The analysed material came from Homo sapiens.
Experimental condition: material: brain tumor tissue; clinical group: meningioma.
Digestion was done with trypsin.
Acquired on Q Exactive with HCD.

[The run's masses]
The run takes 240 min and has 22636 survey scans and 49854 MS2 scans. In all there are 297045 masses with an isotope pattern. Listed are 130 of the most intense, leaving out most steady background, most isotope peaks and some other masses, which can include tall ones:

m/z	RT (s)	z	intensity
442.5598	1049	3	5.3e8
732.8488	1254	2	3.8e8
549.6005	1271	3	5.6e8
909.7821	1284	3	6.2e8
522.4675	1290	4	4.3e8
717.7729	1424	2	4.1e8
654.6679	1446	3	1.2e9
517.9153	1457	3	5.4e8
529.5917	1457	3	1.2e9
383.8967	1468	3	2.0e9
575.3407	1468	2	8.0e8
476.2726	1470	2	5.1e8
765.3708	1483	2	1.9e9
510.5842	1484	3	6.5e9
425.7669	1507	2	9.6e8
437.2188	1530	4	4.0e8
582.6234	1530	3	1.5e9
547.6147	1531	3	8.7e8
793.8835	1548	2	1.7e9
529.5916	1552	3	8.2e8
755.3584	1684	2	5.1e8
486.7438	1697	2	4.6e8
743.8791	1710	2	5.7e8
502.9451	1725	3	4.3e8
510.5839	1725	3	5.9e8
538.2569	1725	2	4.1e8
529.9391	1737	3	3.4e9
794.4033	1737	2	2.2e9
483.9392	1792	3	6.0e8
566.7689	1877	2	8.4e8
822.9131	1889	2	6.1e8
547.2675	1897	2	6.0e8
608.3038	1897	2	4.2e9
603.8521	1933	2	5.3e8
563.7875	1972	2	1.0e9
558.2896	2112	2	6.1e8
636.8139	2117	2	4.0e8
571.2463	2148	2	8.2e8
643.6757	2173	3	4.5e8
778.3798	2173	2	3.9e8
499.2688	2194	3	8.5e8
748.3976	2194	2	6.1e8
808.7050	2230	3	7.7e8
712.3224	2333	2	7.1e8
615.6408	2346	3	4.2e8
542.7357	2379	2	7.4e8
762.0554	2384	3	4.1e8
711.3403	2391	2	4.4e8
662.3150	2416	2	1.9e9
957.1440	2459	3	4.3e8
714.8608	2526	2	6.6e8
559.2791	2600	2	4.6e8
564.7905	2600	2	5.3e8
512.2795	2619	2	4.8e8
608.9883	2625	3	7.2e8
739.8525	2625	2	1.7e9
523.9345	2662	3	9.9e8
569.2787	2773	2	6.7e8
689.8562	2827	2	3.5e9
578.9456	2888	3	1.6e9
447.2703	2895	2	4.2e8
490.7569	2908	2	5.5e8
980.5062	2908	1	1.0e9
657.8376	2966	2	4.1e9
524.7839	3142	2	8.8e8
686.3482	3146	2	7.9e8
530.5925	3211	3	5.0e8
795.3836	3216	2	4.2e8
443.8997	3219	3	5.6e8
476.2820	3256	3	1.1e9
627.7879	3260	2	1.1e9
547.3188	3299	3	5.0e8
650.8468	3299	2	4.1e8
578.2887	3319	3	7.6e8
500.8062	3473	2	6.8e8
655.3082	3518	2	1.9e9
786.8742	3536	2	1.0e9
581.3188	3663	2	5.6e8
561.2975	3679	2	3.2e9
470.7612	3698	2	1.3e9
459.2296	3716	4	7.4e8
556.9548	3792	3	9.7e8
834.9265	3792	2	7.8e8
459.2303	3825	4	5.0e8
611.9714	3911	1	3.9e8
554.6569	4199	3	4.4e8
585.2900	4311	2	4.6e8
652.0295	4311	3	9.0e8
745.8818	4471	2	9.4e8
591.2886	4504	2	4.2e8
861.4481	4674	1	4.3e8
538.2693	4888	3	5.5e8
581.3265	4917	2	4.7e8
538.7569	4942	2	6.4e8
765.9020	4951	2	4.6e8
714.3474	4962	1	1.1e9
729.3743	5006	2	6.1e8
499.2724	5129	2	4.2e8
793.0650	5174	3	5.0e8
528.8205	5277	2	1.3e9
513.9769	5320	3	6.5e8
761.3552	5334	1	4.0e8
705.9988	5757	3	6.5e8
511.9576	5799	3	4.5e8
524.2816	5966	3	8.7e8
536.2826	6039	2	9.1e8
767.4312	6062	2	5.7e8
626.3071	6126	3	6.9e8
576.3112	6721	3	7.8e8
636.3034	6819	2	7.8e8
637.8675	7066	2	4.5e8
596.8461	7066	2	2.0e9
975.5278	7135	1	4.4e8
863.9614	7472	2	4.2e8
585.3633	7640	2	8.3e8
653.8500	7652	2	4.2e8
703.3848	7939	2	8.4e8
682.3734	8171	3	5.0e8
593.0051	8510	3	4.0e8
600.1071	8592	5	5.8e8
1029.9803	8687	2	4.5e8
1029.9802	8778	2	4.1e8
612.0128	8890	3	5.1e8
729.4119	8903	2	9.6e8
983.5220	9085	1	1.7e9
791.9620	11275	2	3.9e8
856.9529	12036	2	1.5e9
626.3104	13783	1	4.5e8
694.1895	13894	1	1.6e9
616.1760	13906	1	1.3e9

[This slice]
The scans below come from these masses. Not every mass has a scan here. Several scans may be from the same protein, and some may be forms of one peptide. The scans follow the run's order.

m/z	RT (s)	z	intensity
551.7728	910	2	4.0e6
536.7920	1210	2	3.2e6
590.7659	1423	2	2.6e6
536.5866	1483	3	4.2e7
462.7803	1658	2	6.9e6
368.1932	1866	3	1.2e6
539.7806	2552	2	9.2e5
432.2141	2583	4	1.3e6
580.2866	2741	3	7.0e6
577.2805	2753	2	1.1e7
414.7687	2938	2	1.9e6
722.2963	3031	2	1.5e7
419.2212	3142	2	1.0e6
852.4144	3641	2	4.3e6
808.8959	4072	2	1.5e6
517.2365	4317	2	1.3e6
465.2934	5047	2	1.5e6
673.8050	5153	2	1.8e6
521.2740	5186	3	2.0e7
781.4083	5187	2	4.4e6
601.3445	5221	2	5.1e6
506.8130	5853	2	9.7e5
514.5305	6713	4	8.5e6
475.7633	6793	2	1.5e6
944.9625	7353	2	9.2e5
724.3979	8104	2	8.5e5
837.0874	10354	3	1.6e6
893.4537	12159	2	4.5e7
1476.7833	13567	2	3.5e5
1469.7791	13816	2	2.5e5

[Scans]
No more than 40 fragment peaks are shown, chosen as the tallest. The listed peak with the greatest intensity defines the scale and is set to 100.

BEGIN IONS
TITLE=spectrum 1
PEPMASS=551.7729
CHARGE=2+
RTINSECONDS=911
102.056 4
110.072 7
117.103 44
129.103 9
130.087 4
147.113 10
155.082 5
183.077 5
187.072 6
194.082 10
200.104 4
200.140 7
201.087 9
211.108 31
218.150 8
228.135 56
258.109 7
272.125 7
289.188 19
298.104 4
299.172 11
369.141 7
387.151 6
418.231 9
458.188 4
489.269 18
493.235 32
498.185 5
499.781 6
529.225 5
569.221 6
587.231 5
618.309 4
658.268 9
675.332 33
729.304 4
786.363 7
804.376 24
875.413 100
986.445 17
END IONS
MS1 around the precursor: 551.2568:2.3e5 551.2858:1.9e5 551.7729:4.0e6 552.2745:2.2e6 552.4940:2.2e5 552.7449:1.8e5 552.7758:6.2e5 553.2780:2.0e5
Fragment assignments:
m/z 147.113: y1 +K
m/z 218.150: y2 +A
m/z 289.188: y3 +A
m/z 418.231: y4 +E
m/z 489.269: y5 +A
m/z 618.309: y6 +E
m/z 675.332: y7 +G
m/z 804.376: y8 +E
m/z 875.413: y9 +A
m/z 228.135: b2 +VQ
m/z 299.172: b3 +A
m/z 129.103: y1-H2O
m/z 130.087: y1-NH3
m/z 786.363: y8-H2O
m/z 986.445: y10-NH3
m/z 493.235: y10-H2O^2
m/z 211.108: b2-NH3
m/z 200.140: a2
m/z 183.077: int. AE-H2O
m/z 187.072: int. EG
m/z 200.104: int. QA
m/z 201.087: int. AE
m/z 258.109: int. AEG
m/z 272.125: int. AEA
m/z 387.151: int. AEGE
m/z 102.056: imm(E)
Interpretation: VQAEGEAEAAK [0.99]

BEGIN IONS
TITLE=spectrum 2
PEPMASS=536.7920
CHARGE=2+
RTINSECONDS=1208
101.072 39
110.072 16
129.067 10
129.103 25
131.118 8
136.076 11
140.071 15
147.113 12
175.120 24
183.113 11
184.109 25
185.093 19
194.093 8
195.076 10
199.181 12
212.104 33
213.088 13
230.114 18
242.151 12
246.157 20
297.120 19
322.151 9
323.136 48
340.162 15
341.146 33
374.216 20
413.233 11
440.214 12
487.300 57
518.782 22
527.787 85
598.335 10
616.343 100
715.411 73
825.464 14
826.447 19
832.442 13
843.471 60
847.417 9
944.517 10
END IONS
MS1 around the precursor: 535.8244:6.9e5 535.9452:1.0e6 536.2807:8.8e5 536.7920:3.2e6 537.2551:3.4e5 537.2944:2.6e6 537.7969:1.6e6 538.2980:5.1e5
Fragment assignments:
m/z 175.120: y1 +R
m/z 246.157: y2 +A
m/z 374.216: y3 +Q
m/z 487.300: y4 +L
m/z 616.343: y5 +E
m/z 715.411: y6 +V
m/z 843.471: y7 +Q
m/z 944.517: y8 +T
m/z 230.114: b2 +QT
m/z 598.335: y5-H2O
m/z 825.464: y7-H2O
m/z 826.447: y7-NH3
m/z 413.233: y7-H2O^2
m/z 212.104: b2-H2O
m/z 213.088: b2-NH3
m/z 340.162: b3-H2O
m/z 341.146: b3-NH3
m/z 440.214: b4-NH3
m/z 101.072: a1
m/z 527.787: parent-H2O^2
m/z 242.151: int. LQ
Interpretation: QTQVELQAR [0.99]

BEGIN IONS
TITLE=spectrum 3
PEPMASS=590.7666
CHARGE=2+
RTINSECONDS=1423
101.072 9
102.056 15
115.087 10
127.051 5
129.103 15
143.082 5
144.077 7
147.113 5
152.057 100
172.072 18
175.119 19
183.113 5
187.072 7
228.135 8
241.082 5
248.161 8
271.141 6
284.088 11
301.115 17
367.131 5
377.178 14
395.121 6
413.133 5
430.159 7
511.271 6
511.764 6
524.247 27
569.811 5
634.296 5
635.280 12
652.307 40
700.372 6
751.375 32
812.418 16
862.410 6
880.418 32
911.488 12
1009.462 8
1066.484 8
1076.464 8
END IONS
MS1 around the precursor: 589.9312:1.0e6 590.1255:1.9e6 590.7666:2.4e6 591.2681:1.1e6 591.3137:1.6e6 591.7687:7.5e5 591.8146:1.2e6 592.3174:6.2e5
Fragment assignments:
m/z 175.119: y1 +R
m/z 377.178: y3 +SD
m/z 524.247: y4 +F
m/z 652.307: y5 +Q
m/z 751.375: y6 +V
m/z 880.418: y7 +E
m/z 1009.462: y8 +E
m/z 1066.484: y9 +G
m/z 172.072: b2 +NG
m/z 301.115: b3 +E
m/z 430.159: b4 +E
m/z 634.296: y5-H2O
m/z 635.280: y5-NH3
m/z 862.410: y7-H2O
m/z 284.088: b3-NH3
m/z 413.133: b4-NH3
m/z 144.077: a2
m/z 187.072: int. GE
m/z 228.135: int. VQ
m/z 101.072: imm(Q)
m/z 102.056: imm(E)
Interpretation: NGEEVQFSDR [0.99]

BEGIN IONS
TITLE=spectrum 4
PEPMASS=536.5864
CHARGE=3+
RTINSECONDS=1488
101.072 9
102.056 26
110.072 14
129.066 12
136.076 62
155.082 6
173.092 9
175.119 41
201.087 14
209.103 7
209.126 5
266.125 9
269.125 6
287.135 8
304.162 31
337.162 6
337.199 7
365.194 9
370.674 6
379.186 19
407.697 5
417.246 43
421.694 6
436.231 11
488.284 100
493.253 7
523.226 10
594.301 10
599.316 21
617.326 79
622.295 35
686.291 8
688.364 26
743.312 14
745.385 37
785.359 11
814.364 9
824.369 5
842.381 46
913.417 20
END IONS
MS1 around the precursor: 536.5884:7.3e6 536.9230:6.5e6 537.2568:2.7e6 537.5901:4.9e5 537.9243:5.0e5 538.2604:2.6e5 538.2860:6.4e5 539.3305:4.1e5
Fragment assignments:
m/z 175.119: y1 +R
m/z 304.162: y2 +E
m/z 417.246: y3 +L
m/z 209.126: y3^2
m/z 488.284: y4 +A
m/z 617.326: y5 +E
m/z 287.135: y2-NH3
m/z 599.316: y5-H2O
m/z 102.056: a1
m/z 173.092: int. EA-CO
m/z 201.087: int. EA
Interpretation: EKNDLDEFEALER [0.90]

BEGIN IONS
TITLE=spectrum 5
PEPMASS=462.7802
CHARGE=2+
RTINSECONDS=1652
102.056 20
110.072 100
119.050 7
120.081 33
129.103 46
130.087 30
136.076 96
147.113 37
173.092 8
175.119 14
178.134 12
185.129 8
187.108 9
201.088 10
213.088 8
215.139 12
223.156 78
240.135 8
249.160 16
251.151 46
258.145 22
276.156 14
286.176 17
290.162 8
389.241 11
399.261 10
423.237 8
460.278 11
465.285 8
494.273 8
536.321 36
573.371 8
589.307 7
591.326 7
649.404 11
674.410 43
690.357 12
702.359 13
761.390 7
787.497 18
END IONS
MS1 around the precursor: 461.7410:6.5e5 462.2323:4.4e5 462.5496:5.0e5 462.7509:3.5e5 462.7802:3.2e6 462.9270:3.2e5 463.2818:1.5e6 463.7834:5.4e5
Fragment assignments:
m/z 147.113: y1 +K
m/z 276.156: y2 +E
m/z 389.241: y3 +L
m/z 460.278: y4 +A
m/z 674.410: y6 +TL
m/z 787.497: y7 +I
m/z 251.151: b2 +HI
m/z 465.285: b4 +TL
m/z 536.321: b5 +A
m/z 649.404: b6 +L
m/z 129.103: y1-H2O
m/z 130.087: y1-NH3
m/z 258.145: y2-H2O
m/z 223.156: a2
m/z 185.129: int. LA
m/z 215.139: int. IT
m/z 286.176: int. TLA
m/z 399.261: int. ITLA
m/z 102.056: imm(E)
m/z 110.072: imm(H)
Interpretation: HITLALEK [0.99]

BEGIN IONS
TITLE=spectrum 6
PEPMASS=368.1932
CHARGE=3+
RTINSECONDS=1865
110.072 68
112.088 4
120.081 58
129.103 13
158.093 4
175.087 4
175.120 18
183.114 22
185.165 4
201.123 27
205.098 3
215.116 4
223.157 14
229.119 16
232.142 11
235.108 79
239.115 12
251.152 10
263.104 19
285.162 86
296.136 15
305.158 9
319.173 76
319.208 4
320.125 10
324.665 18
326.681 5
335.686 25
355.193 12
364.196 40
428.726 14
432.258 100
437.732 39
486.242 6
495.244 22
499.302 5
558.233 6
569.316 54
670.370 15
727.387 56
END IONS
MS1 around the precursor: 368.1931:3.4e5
Fragment assignments:
m/z 175.120: y1 +R
m/z 232.142: y2 +G
m/z 319.173: y3 +S
m/z 432.258: y4 +I
m/z 569.316: y5 +H
m/z 285.162: y5^2
m/z 670.370: y6 +T
m/z 335.686: y6^2
m/z 727.387: y7 +G
m/z 364.196: y7^2
m/z 437.732: y8^2 +F
m/z 495.244: y9^2 +D
m/z 229.119: b2 +ID
m/z 158.093: y1-NH3
m/z 215.116: y2-NH3
m/z 326.681: y6-H2O^2
m/z 355.193: y7-H2O^2
m/z 428.726: y8-H2O^2
m/z 486.242: y9-H2O^2
m/z 201.123: a2
m/z 205.098: int. FG
m/z 223.157: int. HI-CO
m/z 235.108: int. DF-CO
m/z 239.115: int. TH
m/z 251.152: int. HI
m/z 263.104: int. DF
m/z 296.136: int. GTH
m/z 320.125: int. DFG
m/z 110.072: imm(H)
m/z 112.088: imm(R-NH3)
m/z 120.081: imm(F)
Interpretation: IDFGTHISGR [0.99]

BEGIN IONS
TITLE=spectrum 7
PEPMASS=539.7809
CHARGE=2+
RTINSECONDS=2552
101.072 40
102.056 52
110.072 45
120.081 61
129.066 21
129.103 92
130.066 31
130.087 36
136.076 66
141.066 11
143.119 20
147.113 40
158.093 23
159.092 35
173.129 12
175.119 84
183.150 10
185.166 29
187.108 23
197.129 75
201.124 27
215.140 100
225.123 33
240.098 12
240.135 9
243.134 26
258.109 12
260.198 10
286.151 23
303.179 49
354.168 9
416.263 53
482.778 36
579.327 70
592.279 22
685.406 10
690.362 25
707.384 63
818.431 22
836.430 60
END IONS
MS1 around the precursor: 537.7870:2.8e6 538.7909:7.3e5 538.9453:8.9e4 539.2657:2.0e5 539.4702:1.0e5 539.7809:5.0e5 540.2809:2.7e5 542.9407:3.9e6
Fragment assignments:
m/z 175.119: y1 +R
m/z 303.179: y2 +Q
m/z 416.263: y3 +L
m/z 579.327: y4 +Y
m/z 707.384: y5 +Q
m/z 836.430: y6 +E
m/z 243.134: b2 +EL
m/z 158.093: y1-NH3
m/z 286.151: y2-NH3
m/z 690.362: y5-NH3
m/z 225.123: b2-H2O
m/z 354.168: b3-H2O
m/z 102.056: a1
m/z 215.140: a2
m/z 240.098: int. EQ-H2O
m/z 258.109: int. EQ
m/z 101.072: imm(Q)
m/z 136.076: imm(Y)
Interpretation: ELEQYLQR [0.99]

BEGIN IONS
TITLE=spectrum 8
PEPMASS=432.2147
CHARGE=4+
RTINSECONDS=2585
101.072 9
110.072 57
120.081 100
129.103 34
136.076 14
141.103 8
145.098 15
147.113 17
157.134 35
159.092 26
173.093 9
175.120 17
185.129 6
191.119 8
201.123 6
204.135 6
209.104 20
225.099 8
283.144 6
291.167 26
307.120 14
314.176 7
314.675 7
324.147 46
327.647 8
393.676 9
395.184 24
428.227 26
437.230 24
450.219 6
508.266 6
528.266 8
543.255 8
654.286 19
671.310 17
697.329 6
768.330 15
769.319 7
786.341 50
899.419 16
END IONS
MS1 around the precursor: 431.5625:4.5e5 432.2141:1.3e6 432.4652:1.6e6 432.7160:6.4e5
Fragment assignments:
m/z 147.113: y1 +K
m/z 204.135: y2 +G
m/z 291.167: y3 +S
m/z 428.227: y4 +H
m/z 543.255: y5 +D
m/z 671.310: y6 +Q
m/z 786.341: y7 +D
m/z 393.676: y7^2
m/z 899.419: y8 +L
m/z 450.219: y8^2
m/z 437.230: b3 +IWH
m/z 508.266: b4 +A
m/z 528.266: b9^2
m/z 129.103: y1-H2O
m/z 654.286: y6-NH3
m/z 327.647: y6-NH3^2
m/z 768.330: y7-H2O
m/z 769.319: y7-NH3
m/z 145.098: int. TA-CO
m/z 157.134: int. AL-CO
m/z 173.093: int. TA
m/z 185.129: int. AL
m/z 209.104: int. HA
m/z 225.099: int. HS
m/z 324.147: int. WH
m/z 395.184: int. WHA
m/z 101.072: imm(Q)
m/z 110.072: imm(H)
m/z 120.081: imm(F)
m/z 159.092: imm(W)
Interpretation: IWHAFTALDQDHSGK [0.99]

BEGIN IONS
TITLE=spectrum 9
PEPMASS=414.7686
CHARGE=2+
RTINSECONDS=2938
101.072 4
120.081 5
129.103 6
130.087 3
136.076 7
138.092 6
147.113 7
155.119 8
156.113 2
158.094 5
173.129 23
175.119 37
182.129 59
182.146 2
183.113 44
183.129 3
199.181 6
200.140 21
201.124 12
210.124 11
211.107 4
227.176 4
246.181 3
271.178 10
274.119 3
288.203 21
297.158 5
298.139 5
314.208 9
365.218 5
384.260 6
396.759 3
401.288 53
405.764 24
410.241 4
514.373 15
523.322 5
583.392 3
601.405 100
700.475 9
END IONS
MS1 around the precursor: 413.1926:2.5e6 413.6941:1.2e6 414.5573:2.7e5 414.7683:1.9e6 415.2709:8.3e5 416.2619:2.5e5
Fragment assignments:
m/z 175.119: y1 +R
m/z 288.203: y2 +I
m/z 401.288: y3 +L
m/z 514.373: y4 +L
m/z 601.405: y5 +S
m/z 700.475: y6 +V
m/z 158.094: y1-NH3
m/z 271.178: y2-NH3
m/z 384.260: y3-NH3
m/z 583.392: y5-H2O
m/z 210.124: b2-H2O
m/z 211.107: b2-NH3
m/z 297.158: b3-H2O
m/z 298.139: b3-NH3
m/z 410.241: b4-H2O
m/z 523.322: b5-H2O
m/z 101.072: a1
m/z 200.140: a2
m/z 405.764: parent-H2O^2
m/z 173.129: int. SL-CO
m/z 183.113: int. SL-H2O
m/z 199.181: int. LL-CO
m/z 201.124: int. SL
m/z 227.176: int. LL
m/z 314.208: int. SLL
Interpretation: QVSLLIR [0.99]

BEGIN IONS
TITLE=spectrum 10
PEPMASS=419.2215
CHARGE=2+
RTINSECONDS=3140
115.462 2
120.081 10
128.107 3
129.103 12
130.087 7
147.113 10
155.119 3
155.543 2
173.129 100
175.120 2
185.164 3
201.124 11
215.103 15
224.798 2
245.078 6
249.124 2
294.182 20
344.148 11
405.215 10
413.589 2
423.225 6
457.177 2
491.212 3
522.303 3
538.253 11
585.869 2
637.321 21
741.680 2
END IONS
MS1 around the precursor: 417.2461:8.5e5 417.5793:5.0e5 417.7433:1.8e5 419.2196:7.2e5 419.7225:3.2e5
Fragment assignments:
m/z 147.113: y1 +K
m/z 294.182: y2 +F
m/z 423.225: y3 +E
m/z 538.253: y4 +D
m/z 637.321: y5 +V
m/z 201.124: b2 +SL
m/z 129.103: y1-H2O
m/z 130.087: y1-NH3
m/z 405.215: y3-H2O
m/z 173.129: a2
m/z 215.103: int. VD
m/z 245.078: int. DE
m/z 344.148: int. VDE
m/z 491.212: int. VDEF
m/z 120.081: imm(F)
Interpretation: SLVDEFK [0.99]

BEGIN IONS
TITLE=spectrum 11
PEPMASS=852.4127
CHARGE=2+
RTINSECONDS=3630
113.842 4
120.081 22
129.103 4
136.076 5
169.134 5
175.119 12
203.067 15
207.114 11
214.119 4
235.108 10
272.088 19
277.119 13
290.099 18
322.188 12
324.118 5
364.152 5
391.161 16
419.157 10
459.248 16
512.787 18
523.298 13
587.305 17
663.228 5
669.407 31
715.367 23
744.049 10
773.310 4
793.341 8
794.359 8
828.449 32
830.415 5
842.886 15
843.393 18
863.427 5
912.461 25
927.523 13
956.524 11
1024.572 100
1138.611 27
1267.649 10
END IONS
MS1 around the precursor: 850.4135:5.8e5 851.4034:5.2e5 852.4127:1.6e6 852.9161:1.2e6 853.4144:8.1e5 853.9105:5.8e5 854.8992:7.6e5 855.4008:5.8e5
Fragment assignments:
m/z 175.119: y1 +R
m/z 322.188: y2 +F
m/z 459.248: y3 +H
m/z 587.305: y4 +Q
m/z 715.367: y5 +Q
m/z 828.449: y6 +L
m/z 927.523: y7 +V
m/z 1024.572: y8 +P
m/z 512.787: y8^2
m/z 1138.611: y9 +N
m/z 1267.649: y10 +E
m/z 203.067: b2 +SD
m/z 290.099: b3 +S
m/z 272.088: b3-H2O
m/z 419.157: b4-H2O
m/z 663.228: b6-NH3
m/z 207.114: int. SF-CO
m/z 235.108: int. SF
m/z 277.119: int. FE
m/z 364.152: int. SFE
m/z 391.161: int. FEN
m/z 120.081: imm(F)
Interpretation: SDSFENPVLQQHFR [0.99]

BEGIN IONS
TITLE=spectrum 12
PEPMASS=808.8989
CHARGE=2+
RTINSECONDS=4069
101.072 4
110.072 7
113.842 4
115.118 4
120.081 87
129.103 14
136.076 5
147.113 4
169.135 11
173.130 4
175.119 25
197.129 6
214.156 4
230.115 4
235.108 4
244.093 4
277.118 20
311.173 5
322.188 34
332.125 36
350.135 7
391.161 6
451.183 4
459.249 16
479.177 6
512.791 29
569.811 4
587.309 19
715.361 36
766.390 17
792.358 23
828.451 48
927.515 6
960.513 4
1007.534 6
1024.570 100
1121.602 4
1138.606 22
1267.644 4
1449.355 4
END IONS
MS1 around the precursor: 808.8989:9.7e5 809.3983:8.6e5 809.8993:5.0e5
Against scan 11, this peptide measures about 87.03 Da lighter. Recurring here: that scan's y4, y5, y6, y7, y8, y8^2, y9 and y10.
Fragment assignments:
m/z 175.119: y1 +R
m/z 322.188: y2 +F
m/z 459.249: y3 +H
m/z 587.309: y4 +Q
m/z 715.361: y5 +Q
m/z 828.451: y6 +L
m/z 927.515: y7 +V
m/z 1024.570: y8 +P
m/z 512.791: y8^2
m/z 1138.606: y9 +N
m/z 569.811: y9^2
m/z 1267.644: y10 +E
m/z 350.135: b3 +DSF
m/z 479.177: b4 +E
m/z 1007.534: y8-NH3
m/z 1121.602: y9-NH3
m/z 332.125: b3-H2O
m/z 451.183: a4
m/z 169.135: int. PV-CO
m/z 197.129: int. PV
m/z 235.108: int. SF
m/z 244.093: int. EN
m/z 277.118: int. FE
m/z 311.173: int. NPV
m/z 391.161: int. FEN
m/z 101.072: imm(Q)
m/z 110.072: imm(H)
m/z 120.081: imm(F)
Interpretation: DSFENPVLQQHFR [0.99]

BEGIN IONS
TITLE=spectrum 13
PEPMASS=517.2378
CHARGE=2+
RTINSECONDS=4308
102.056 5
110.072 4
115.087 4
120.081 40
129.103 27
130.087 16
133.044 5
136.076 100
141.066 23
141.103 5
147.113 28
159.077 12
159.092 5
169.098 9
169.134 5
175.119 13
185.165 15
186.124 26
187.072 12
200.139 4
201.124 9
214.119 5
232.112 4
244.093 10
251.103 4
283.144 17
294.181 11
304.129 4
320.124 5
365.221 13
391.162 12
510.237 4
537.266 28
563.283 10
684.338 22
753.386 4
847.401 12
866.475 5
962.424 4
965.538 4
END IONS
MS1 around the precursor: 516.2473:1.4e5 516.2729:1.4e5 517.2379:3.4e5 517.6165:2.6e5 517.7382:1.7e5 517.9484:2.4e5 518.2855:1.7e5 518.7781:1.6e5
Fragment assignments:
m/z 147.113: y1 +K
m/z 294.181: y2 +F
m/z 365.221: y3 +A
m/z 537.266: y5 +GD
m/z 684.338: y6 +F
m/z 847.401: y7 +Y
m/z 962.424: y8 +D
m/z 187.072: b2 +AD
m/z 129.103: y1-H2O
m/z 130.087: y1-NH3
m/z 232.112: y4-NH3^2
m/z 159.077: a2
m/z 244.093: int. GDA
m/z 320.124: int. FGD
m/z 391.162: int. FGDA
m/z 120.081: imm(F)
m/z 136.076: imm(Y)
Interpretation: ADYFGDAFK [0.99]

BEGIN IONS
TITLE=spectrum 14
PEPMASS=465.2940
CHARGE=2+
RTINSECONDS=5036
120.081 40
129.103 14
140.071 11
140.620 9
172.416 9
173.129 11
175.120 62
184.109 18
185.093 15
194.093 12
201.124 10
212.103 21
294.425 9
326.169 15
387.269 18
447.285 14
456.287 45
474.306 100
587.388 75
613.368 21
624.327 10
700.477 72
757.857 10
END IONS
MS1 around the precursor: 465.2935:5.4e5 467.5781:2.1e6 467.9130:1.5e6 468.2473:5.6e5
Fragment assignments:
m/z 175.120: y1 +R
m/z 387.269: y3 +LV
m/z 474.306: y4 +S
m/z 587.388: y5 +L
m/z 700.477: y6 +L
m/z 456.287: b4
m/z 212.103: b2-H2O
m/z 326.169: b3-NH3
m/z 173.129: int. LS-CO
m/z 201.124: int. LS
Interpretation: QTLLSLVR [0.99]

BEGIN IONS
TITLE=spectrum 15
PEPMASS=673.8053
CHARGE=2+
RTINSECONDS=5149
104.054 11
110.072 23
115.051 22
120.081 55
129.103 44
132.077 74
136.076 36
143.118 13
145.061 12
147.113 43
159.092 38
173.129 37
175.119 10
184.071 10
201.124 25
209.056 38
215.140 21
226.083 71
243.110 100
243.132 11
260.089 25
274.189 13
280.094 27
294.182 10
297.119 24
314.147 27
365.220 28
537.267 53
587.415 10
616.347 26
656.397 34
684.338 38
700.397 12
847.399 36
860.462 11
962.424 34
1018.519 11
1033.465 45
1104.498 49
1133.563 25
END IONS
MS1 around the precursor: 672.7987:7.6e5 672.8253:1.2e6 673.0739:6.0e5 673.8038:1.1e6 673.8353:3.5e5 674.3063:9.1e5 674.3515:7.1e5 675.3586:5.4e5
Relative to scan 13, the neutral mass is about 313.13 Da heavier. The peaks in common include scan 13's y1, y2, y3, y5, y6, y7 and y8.
Fragment assignments:
m/z 147.113: y1 +K
m/z 294.182: y2 +F
m/z 365.220: y3 +A
m/z 537.267: y5 +GD
m/z 684.338: y6 +F
m/z 847.399: y7 +Y
m/z 962.424: y8 +D
m/z 1033.465: y9 +A
m/z 1104.498: y10 +A
m/z 243.110: b2 +NQ
m/z 314.147: b3 +A
m/z 129.103: y1-H2O
m/z 226.083: b2-NH3
m/z 297.119: b3-NH3
m/z 120.081: imm(F)
m/z 136.076: imm(Y)
Interpretation: NQAADYFGDAFK [0.99]

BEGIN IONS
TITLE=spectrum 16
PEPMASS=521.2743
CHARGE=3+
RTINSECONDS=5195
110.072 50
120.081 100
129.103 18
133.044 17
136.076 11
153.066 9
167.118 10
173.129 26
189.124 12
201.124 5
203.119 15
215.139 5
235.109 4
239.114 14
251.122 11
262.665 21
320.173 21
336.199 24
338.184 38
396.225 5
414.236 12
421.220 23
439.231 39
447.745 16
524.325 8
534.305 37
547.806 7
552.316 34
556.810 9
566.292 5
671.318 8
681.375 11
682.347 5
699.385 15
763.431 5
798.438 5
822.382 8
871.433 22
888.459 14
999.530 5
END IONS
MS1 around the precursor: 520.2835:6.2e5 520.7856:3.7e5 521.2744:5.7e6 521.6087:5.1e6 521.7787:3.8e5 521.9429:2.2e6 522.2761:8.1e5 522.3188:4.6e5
Fragment assignments:
m/z 189.124: y2 +VA
m/z 201.124: b2 +SL
m/z 338.184: b3 +H
m/z 439.231: b4 +T
m/z 552.316: b5 +L
m/z 699.385: b6 +F
m/z 871.433: b8 +GD
m/z 999.530: b9 +K
m/z 556.810: b10^2 +L
m/z 320.173: b3-H2O
m/z 421.220: b4-H2O
m/z 534.305: b5-H2O
m/z 681.375: b6-H2O
m/z 547.806: b10-H2O^2
m/z 173.129: a2
m/z 524.325: a5
m/z 215.139: int. TL
m/z 239.114: int. HT
m/z 414.236: int. GDKL
m/z 110.072: imm(H)
m/z 120.081: imm(F)
m/z 133.044: imm(C(cam))
Interpretation: SLHTLFGDKLC[Carbamidomethyl]TVA [0.99]

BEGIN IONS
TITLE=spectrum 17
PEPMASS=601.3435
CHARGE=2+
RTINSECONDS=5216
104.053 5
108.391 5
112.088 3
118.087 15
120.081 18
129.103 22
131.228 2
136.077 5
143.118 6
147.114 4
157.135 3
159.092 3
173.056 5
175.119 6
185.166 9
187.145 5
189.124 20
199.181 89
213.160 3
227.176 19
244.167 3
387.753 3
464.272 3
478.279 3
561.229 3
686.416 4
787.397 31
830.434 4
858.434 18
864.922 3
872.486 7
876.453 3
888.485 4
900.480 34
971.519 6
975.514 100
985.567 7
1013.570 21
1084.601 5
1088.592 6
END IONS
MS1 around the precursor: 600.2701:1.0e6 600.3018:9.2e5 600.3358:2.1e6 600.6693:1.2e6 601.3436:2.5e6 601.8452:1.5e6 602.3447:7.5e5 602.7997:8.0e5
Fragment assignments:
m/z 118.087: y1 +V
m/z 189.124: y2 +A
m/z 686.416: y6
m/z 888.485: y8 +SD
m/z 975.514: y9 +S
m/z 1088.592: y10 +I
m/z 227.176: b2 +II
m/z 787.397: b7
m/z 900.480: b8 +L
m/z 1013.570: b9 +L
m/z 1084.601: b10 +A
m/z 199.181: a2
m/z 872.486: a8
m/z 985.567: a9
m/z 112.088: imm(R-NH3)
Interpretation: IISSDRDLLAV [0.99]

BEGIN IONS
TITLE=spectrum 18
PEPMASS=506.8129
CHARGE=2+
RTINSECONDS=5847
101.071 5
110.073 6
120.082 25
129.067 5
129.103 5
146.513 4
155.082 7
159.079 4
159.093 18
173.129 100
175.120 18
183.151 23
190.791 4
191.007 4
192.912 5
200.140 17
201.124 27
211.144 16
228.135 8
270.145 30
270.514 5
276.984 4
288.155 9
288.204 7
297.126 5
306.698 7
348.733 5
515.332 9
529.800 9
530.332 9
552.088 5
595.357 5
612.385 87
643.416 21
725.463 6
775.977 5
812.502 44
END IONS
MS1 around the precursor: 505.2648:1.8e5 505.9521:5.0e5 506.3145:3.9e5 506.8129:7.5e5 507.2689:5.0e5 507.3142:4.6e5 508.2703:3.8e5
Fragment assignments:
m/z 175.120: y1 +R
m/z 515.332: y4 +LIN
m/z 612.385: y5 +P
m/z 306.698: y5^2
m/z 725.463: y6 +L
m/z 812.502: y7 +S
m/z 201.124: b2 +SL
m/z 288.155: b3 +S
m/z 595.357: y5-NH3
m/z 270.145: b3-H2O
m/z 173.129: a2
m/z 183.151: int. LP-CO
m/z 200.140: int. IN-CO
m/z 211.144: int. LP
m/z 228.135: int. IN
Interpretation: SLSLPLINR [0.99]

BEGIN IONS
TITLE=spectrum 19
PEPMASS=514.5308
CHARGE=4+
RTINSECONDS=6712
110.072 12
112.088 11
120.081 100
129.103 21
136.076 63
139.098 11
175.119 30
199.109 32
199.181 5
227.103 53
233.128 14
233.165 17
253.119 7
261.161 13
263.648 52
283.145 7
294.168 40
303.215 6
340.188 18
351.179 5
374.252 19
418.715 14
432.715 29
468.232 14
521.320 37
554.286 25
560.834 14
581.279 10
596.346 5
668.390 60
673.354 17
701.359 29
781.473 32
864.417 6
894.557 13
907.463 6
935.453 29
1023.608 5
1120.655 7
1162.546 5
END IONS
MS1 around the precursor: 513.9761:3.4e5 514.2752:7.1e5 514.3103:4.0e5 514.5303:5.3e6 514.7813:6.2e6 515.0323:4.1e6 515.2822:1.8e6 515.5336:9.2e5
Fragment assignments:
m/z 175.119: y1 +R
m/z 303.215: y2 +K
m/z 374.252: y3 +A
m/z 521.320: y4 +F
m/z 261.161: y4^2
m/z 668.390: y5 +F
m/z 781.473: y6 +L
m/z 894.557: y7 +L
m/z 1023.608: y8 +E
m/z 1120.655: y9 +P
m/z 560.834: y9^2
m/z 596.346: y10^2 +A
m/z 294.168: b2 +RH
m/z 554.286: b4 +PY
m/z 701.359: b5 +F
m/z 351.179: b5^2
m/z 864.417: b6 +Y
m/z 432.715: b6^2
m/z 935.453: b7 +A
m/z 468.232: b7^2
m/z 581.279: b9^2 +PE
m/z 673.354: a5
m/z 907.463: a7
m/z 199.109: int. PE-CO
m/z 227.103: int. PE
m/z 340.188: int. PEL
m/z 110.072: imm(H)
m/z 112.088: imm(R-NH3)
m/z 120.081: imm(F)
m/z 136.076: imm(Y)
Interpretation: RHPYFYAPELLFFAKR [0.99]

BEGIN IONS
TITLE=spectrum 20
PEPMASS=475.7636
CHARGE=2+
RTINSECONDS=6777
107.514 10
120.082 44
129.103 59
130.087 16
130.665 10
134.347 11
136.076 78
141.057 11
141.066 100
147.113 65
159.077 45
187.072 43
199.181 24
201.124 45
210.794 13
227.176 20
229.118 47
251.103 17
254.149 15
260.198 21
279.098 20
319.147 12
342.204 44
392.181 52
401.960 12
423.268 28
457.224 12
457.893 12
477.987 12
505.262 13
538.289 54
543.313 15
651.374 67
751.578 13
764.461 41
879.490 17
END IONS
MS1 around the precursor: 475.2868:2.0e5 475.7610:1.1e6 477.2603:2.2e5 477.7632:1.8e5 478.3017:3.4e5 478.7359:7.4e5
Fragment assignments:
m/z 147.113: y1 +K
m/z 260.198: y2 +I
m/z 423.268: y3 +Y
m/z 538.289: y4 +D
m/z 651.374: y5 +L
m/z 764.461: y6 +L
m/z 879.490: y7 +D
m/z 187.072: b2 +AD
m/z 129.103: y1-H2O
m/z 130.087: y1-NH3
m/z 159.077: a2
m/z 199.181: int. LL-CO
m/z 201.124: int. DL-CO
m/z 227.176: int. LL
m/z 229.118: int. DL
m/z 251.103: int. DY-CO
m/z 279.098: int. DY
m/z 342.204: int. DLL
m/z 392.181: int. LDY
m/z 136.076: imm(Y)
Interpretation: ADLLDYIK [0.99]

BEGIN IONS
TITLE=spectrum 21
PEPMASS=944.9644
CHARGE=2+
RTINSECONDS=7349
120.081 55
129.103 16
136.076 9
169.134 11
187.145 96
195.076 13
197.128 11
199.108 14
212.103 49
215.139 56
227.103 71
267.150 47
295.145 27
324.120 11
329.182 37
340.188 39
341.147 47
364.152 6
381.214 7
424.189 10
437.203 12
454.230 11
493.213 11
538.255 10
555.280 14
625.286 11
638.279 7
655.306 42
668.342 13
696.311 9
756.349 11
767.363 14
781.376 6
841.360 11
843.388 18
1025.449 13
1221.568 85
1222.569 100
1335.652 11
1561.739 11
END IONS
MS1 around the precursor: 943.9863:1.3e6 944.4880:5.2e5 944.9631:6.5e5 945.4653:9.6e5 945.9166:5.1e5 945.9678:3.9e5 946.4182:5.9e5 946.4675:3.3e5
Fragment assignments:
m/z 381.214: y3 +YAK
m/z 625.286: y5 +ED
m/z 696.311: y6 +A
m/z 767.363: y7 +A
m/z 1025.449: y9 +EE
m/z 1221.568: y11 +PV
m/z 215.139: b2 +TI
m/z 329.182: b3 +N
m/z 555.280: b5 +PE
m/z 129.103: y1-H2O
m/z 197.128: b2-H2O
m/z 538.255: b5-NH3
m/z 187.145: a2
m/z 340.188: int. PEL
m/z 341.147: int. NPE
m/z 454.230: int. INPE
m/z 136.076: imm(Y)
m/z 1222.569: y11 isotope
Interpretation: TINPELPVEEAAEDYAK [0.99]

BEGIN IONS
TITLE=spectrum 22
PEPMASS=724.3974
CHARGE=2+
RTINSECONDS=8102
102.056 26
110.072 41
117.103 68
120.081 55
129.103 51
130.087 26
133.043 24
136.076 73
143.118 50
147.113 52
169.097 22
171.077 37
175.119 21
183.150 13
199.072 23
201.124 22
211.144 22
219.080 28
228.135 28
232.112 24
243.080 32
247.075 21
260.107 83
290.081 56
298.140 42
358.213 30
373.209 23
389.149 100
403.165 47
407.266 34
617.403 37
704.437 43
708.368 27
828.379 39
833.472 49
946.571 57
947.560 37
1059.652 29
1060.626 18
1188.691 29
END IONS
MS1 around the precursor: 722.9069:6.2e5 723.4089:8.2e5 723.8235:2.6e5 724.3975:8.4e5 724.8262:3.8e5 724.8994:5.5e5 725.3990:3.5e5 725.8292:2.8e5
Fragment assignments:
m/z 147.113: y1 +K
m/z 407.266: y3 +FL
m/z 617.403: y5 +PL
m/z 704.437: y6 +S
m/z 833.472: y7 +E
m/z 946.571: y8 +I
m/z 1059.652: y9 +I
m/z 1188.691: y10 +E
m/z 260.107: b2 +VC[Carbamidomethyl]
m/z 389.149: b3 +E
m/z 129.103: y1-H2O
m/z 130.087: y1-NH3
m/z 232.112: a2
m/z 183.150: int. PL-CO
m/z 211.144: int. PL
m/z 290.081: int. C[Carbamidomethyl]E
m/z 358.213: int. PLF
m/z 403.165: int. C[Carbamidomethyl]EI
m/z 102.056: imm(E)
m/z 120.081: imm(F)
m/z 133.043: imm(C(cam))
Interpretation: VC[Carbamidomethyl]EIIESPLFLK [0.99]

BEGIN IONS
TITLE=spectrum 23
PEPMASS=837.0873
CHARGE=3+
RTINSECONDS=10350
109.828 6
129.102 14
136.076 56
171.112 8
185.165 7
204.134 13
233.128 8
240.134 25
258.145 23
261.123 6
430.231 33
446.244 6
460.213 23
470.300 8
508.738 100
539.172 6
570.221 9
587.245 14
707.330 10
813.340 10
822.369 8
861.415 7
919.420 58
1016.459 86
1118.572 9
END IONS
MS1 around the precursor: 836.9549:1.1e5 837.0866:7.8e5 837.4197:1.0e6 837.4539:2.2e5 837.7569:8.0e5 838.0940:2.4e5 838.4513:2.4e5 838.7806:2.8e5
Fragment assignments:
m/z 204.134: y2 +GK
m/z 430.231: y4 +PE
m/z 707.330: y6 +YN
m/z 822.369: y7 +D
m/z 919.420: y8 +P
m/z 460.213: y8^2
m/z 1016.459: y9 +P
m/z 508.738: y9^2
m/z 171.112: b2 +LG
m/z 258.145: b3 +S
m/z 470.300: b5 +LV
m/z 1118.572: b10
m/z 129.102: y1-H2O
m/z 240.134: b3-H2O
m/z 233.128: int. YP-CO
m/z 261.123: int. YP
m/z 587.245: int. PPDYN
m/z 136.076: imm(Y)
Interpretation: LGSLVDEFKELVYPPDYNPEGK [0.90]

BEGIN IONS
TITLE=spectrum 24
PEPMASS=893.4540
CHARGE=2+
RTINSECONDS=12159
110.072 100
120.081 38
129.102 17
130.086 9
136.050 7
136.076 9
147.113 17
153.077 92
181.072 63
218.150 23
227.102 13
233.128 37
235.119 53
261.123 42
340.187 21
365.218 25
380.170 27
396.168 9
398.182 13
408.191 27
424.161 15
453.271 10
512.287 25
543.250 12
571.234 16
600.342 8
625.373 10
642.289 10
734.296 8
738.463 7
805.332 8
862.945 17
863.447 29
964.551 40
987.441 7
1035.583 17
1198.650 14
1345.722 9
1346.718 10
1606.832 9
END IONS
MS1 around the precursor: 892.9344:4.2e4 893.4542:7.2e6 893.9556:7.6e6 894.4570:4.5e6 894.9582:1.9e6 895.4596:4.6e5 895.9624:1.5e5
Fragment assignments:
m/z 147.113: y1 +K
m/z 218.150: y2 +A
m/z 365.218: y3 +F
m/z 512.287: y4 +F
m/z 625.373: y5 +L
m/z 964.551: y8 +PEL
m/z 1035.583: y9 +A
m/z 1198.650: y10 +Y
m/z 1345.722: y11 +F
m/z 181.072: b1 +[Carbamyl]-H
m/z 129.102: y1-H2O
m/z 130.086: y1-NH3
m/z 153.077: a1
m/z 227.102: int. PE
m/z 233.128: int. PY-CO
m/z 261.123: int. PY
m/z 340.187: int. PEL
m/z 408.191: int. PYF
m/z 453.271: int. PELL
m/z 600.342: int. PELLF
m/z 642.289: int. PYFYA
m/z 110.072: imm(H)
m/z 120.081: imm(F)
m/z 136.076: imm(Y)
m/z 1346.718: y11 isotope
Interpretation: [Carbamyl]-HPYFYAPELLFFAK [0.50] / something else [0.50]

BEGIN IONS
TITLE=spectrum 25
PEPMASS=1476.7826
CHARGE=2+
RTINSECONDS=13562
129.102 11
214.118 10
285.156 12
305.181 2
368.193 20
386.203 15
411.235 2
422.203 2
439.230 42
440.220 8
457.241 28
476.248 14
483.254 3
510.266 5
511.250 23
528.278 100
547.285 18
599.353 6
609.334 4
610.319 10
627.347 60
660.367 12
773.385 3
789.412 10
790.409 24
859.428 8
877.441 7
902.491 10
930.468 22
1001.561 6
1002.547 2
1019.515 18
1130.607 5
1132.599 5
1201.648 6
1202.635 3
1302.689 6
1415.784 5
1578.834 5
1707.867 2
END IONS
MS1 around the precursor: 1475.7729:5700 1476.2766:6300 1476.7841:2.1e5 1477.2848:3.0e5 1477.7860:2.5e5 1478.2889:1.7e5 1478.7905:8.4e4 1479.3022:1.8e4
Fragment assignments:
m/z 305.181: y3 +ASK
m/z 476.248: y5 +GN
m/z 547.285: y6 +A
m/z 660.367: y7 +L
m/z 789.412: y8 +E
m/z 902.491: y9 +L
m/z 1001.561: y10 +V
m/z 1130.607: y11 +E
m/z 1201.648: y12 +A
m/z 1302.689: y13 +T
m/z 1415.784: y14 +L
m/z 1578.834: y15 +Y
m/z 1707.867: y16 +E
m/z 214.118: b2 +[Carbamidomethyl]-VG
m/z 285.156: b3 +A
m/z 386.203: b4 +T
m/z 457.241: b5 +A
m/z 528.278: b6 +A
m/z 627.347: b7 +V
m/z 790.409: b8 +Y
m/z 877.441: b9 +S
m/z 1019.515: b11 +AA
m/z 1132.599: b12 +I
m/z 368.193: b4-H2O
m/z 439.230: b5-H2O
m/z 510.266: b6-H2O
m/z 609.334: b7-H2O
m/z 859.428: b9-H2O
m/z 930.468: b10-H2O
m/z 129.102: a1
m/z 599.353: a7
Interpretation: [Carbamidomethyl]-VGATAAVYSAAILEYLTAEVLELAGNASK [0.75] / something else [0.25]

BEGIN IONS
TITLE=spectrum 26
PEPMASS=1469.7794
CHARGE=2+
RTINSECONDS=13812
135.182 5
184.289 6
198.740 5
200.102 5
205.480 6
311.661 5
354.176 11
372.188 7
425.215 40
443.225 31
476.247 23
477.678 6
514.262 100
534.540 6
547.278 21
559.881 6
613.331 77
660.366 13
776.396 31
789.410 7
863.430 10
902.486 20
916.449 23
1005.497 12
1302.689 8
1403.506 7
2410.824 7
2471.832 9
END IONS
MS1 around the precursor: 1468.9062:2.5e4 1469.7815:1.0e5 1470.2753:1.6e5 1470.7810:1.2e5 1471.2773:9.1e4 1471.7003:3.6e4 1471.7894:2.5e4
Fragment assignments:
m/z 476.247: y5
m/z 547.278: y6 +A
m/z 660.366: y7 +L
m/z 789.410: y8 +E
m/z 902.486: y9 +L
m/z 1302.689: y13
m/z 200.102: b2 +[Carbamyl]-VG
m/z 372.188: b4 +AT
m/z 443.225: b5 +A
m/z 514.262: b6 +A
m/z 613.331: b7 +V
m/z 776.396: b8 +Y
m/z 863.430: b9 +S
m/z 1005.497: b11 +AA
m/z 354.176: b4-H2O
m/z 425.215: b5-H2O
m/z 916.449: b10-H2O
Interpretation: [Carbamyl]-VGATAAVYSAAILEYLTAEVLELAGNASK [0.90]

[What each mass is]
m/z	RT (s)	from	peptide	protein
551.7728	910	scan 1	VQAEGEAEAAK	PHB2
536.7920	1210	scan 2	QTQVELQAR	SWAP70
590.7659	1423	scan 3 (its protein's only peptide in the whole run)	NGEEVQFSDR	ADAMTSL1 (rests on one peptide)
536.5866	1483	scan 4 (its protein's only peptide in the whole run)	EKNDLDEFEALER	CENPE (rests on one peptide)
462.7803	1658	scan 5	HITLALEK	IMMT
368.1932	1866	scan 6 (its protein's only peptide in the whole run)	IDFGTHISGR	METAP2 (rests on one peptide)
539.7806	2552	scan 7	ELEQYLQR	SWAP70
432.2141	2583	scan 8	IWHAFTALDQDHSGK	SWAP70
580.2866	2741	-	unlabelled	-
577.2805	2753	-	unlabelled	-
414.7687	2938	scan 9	QVSLLIR	PHB2
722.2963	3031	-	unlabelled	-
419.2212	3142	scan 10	SLVDEFK	XRCC6
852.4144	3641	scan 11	SDSFENPVLQQHFR	XRCC6
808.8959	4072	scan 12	DSFENPVLQQHFR	XRCC6
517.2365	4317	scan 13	ADYFGDAFK	PDCD6IP
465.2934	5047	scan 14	QTLLSLVR	HPRT1
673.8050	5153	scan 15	NQAADYFGDAFK	PDCD6IP
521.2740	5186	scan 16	SLHTLFGDKLC[Carbamidomethyl]TVA	ALB
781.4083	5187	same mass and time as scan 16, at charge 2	SLHTLFGDKLC[Carbamidomethyl]TVA	ALB
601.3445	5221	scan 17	IISSDRDLLAV	XRCC6
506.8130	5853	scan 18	SLSLPLINR	H6PD
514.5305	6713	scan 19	RHPYFYAPELLFFAKR	ALB
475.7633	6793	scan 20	ADLLDYIK	HPRT1
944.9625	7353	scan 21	TINPELPVEEAAEDYAK	PGLS
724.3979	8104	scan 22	VC[Carbamidomethyl]EIIESPLFLK	COPS6
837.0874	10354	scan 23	LGSLVDEFKELVYPPDYNPEGK	XRCC6
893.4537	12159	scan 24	[Carbamyl]-HPYFYAPELLFFAK (only a guess)	ALB, if the peptide is right
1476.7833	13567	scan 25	[Carbamidomethyl]-VGATAAVYSAAILEYLTAEVLELAGNASK (uncertain)	H2AZ1 (or a close relative), if the peptide is right
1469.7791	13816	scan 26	[Carbamyl]-VGATAAVYSAAILEYLTAEVLELAGNASK	H2AZ1 (or a close relative)

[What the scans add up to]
- Scans 1 and 9: 2 peptides of Prohibitin-2 (PHB2, Q99623). These scans cover residues 159-165 and 226-236 of its 299 residues.
- Scans 2, 7 and 8: 3 peptides of Switch-associated protein 70 (SWAP70, Q9UH65). These scans cover residues 12-26, 378-386 and 411-418 of its 585 residues.
- Scans 10, 11, 12, 17 and 23: 5 peptides of X-ray repair cross-complementing protein 6 (XRCC6, P12956). These scans cover residues 75-85, 475-488 and 518-539 of its 609 residues.
- Scans 13 and 15: 2 peptides of Programmed cell death 6-interacting protein (PDCD6IP, Q8WUM4). These scans cover residues 218-229 of its 868 residues.
- Scans 14 and 20: 2 peptides of Hypoxanthine-guanine phosphoribosyltransferase (HPRT1, P00492). These scans cover residues 76-83 and 144-151 of its 218 residues.
- Scans 16 and 19: 2 peptides of Albumin (ALB, P02768). These scans cover residues 89-102 and 169-184 of its 609 residues. Scan 24 may belong here too.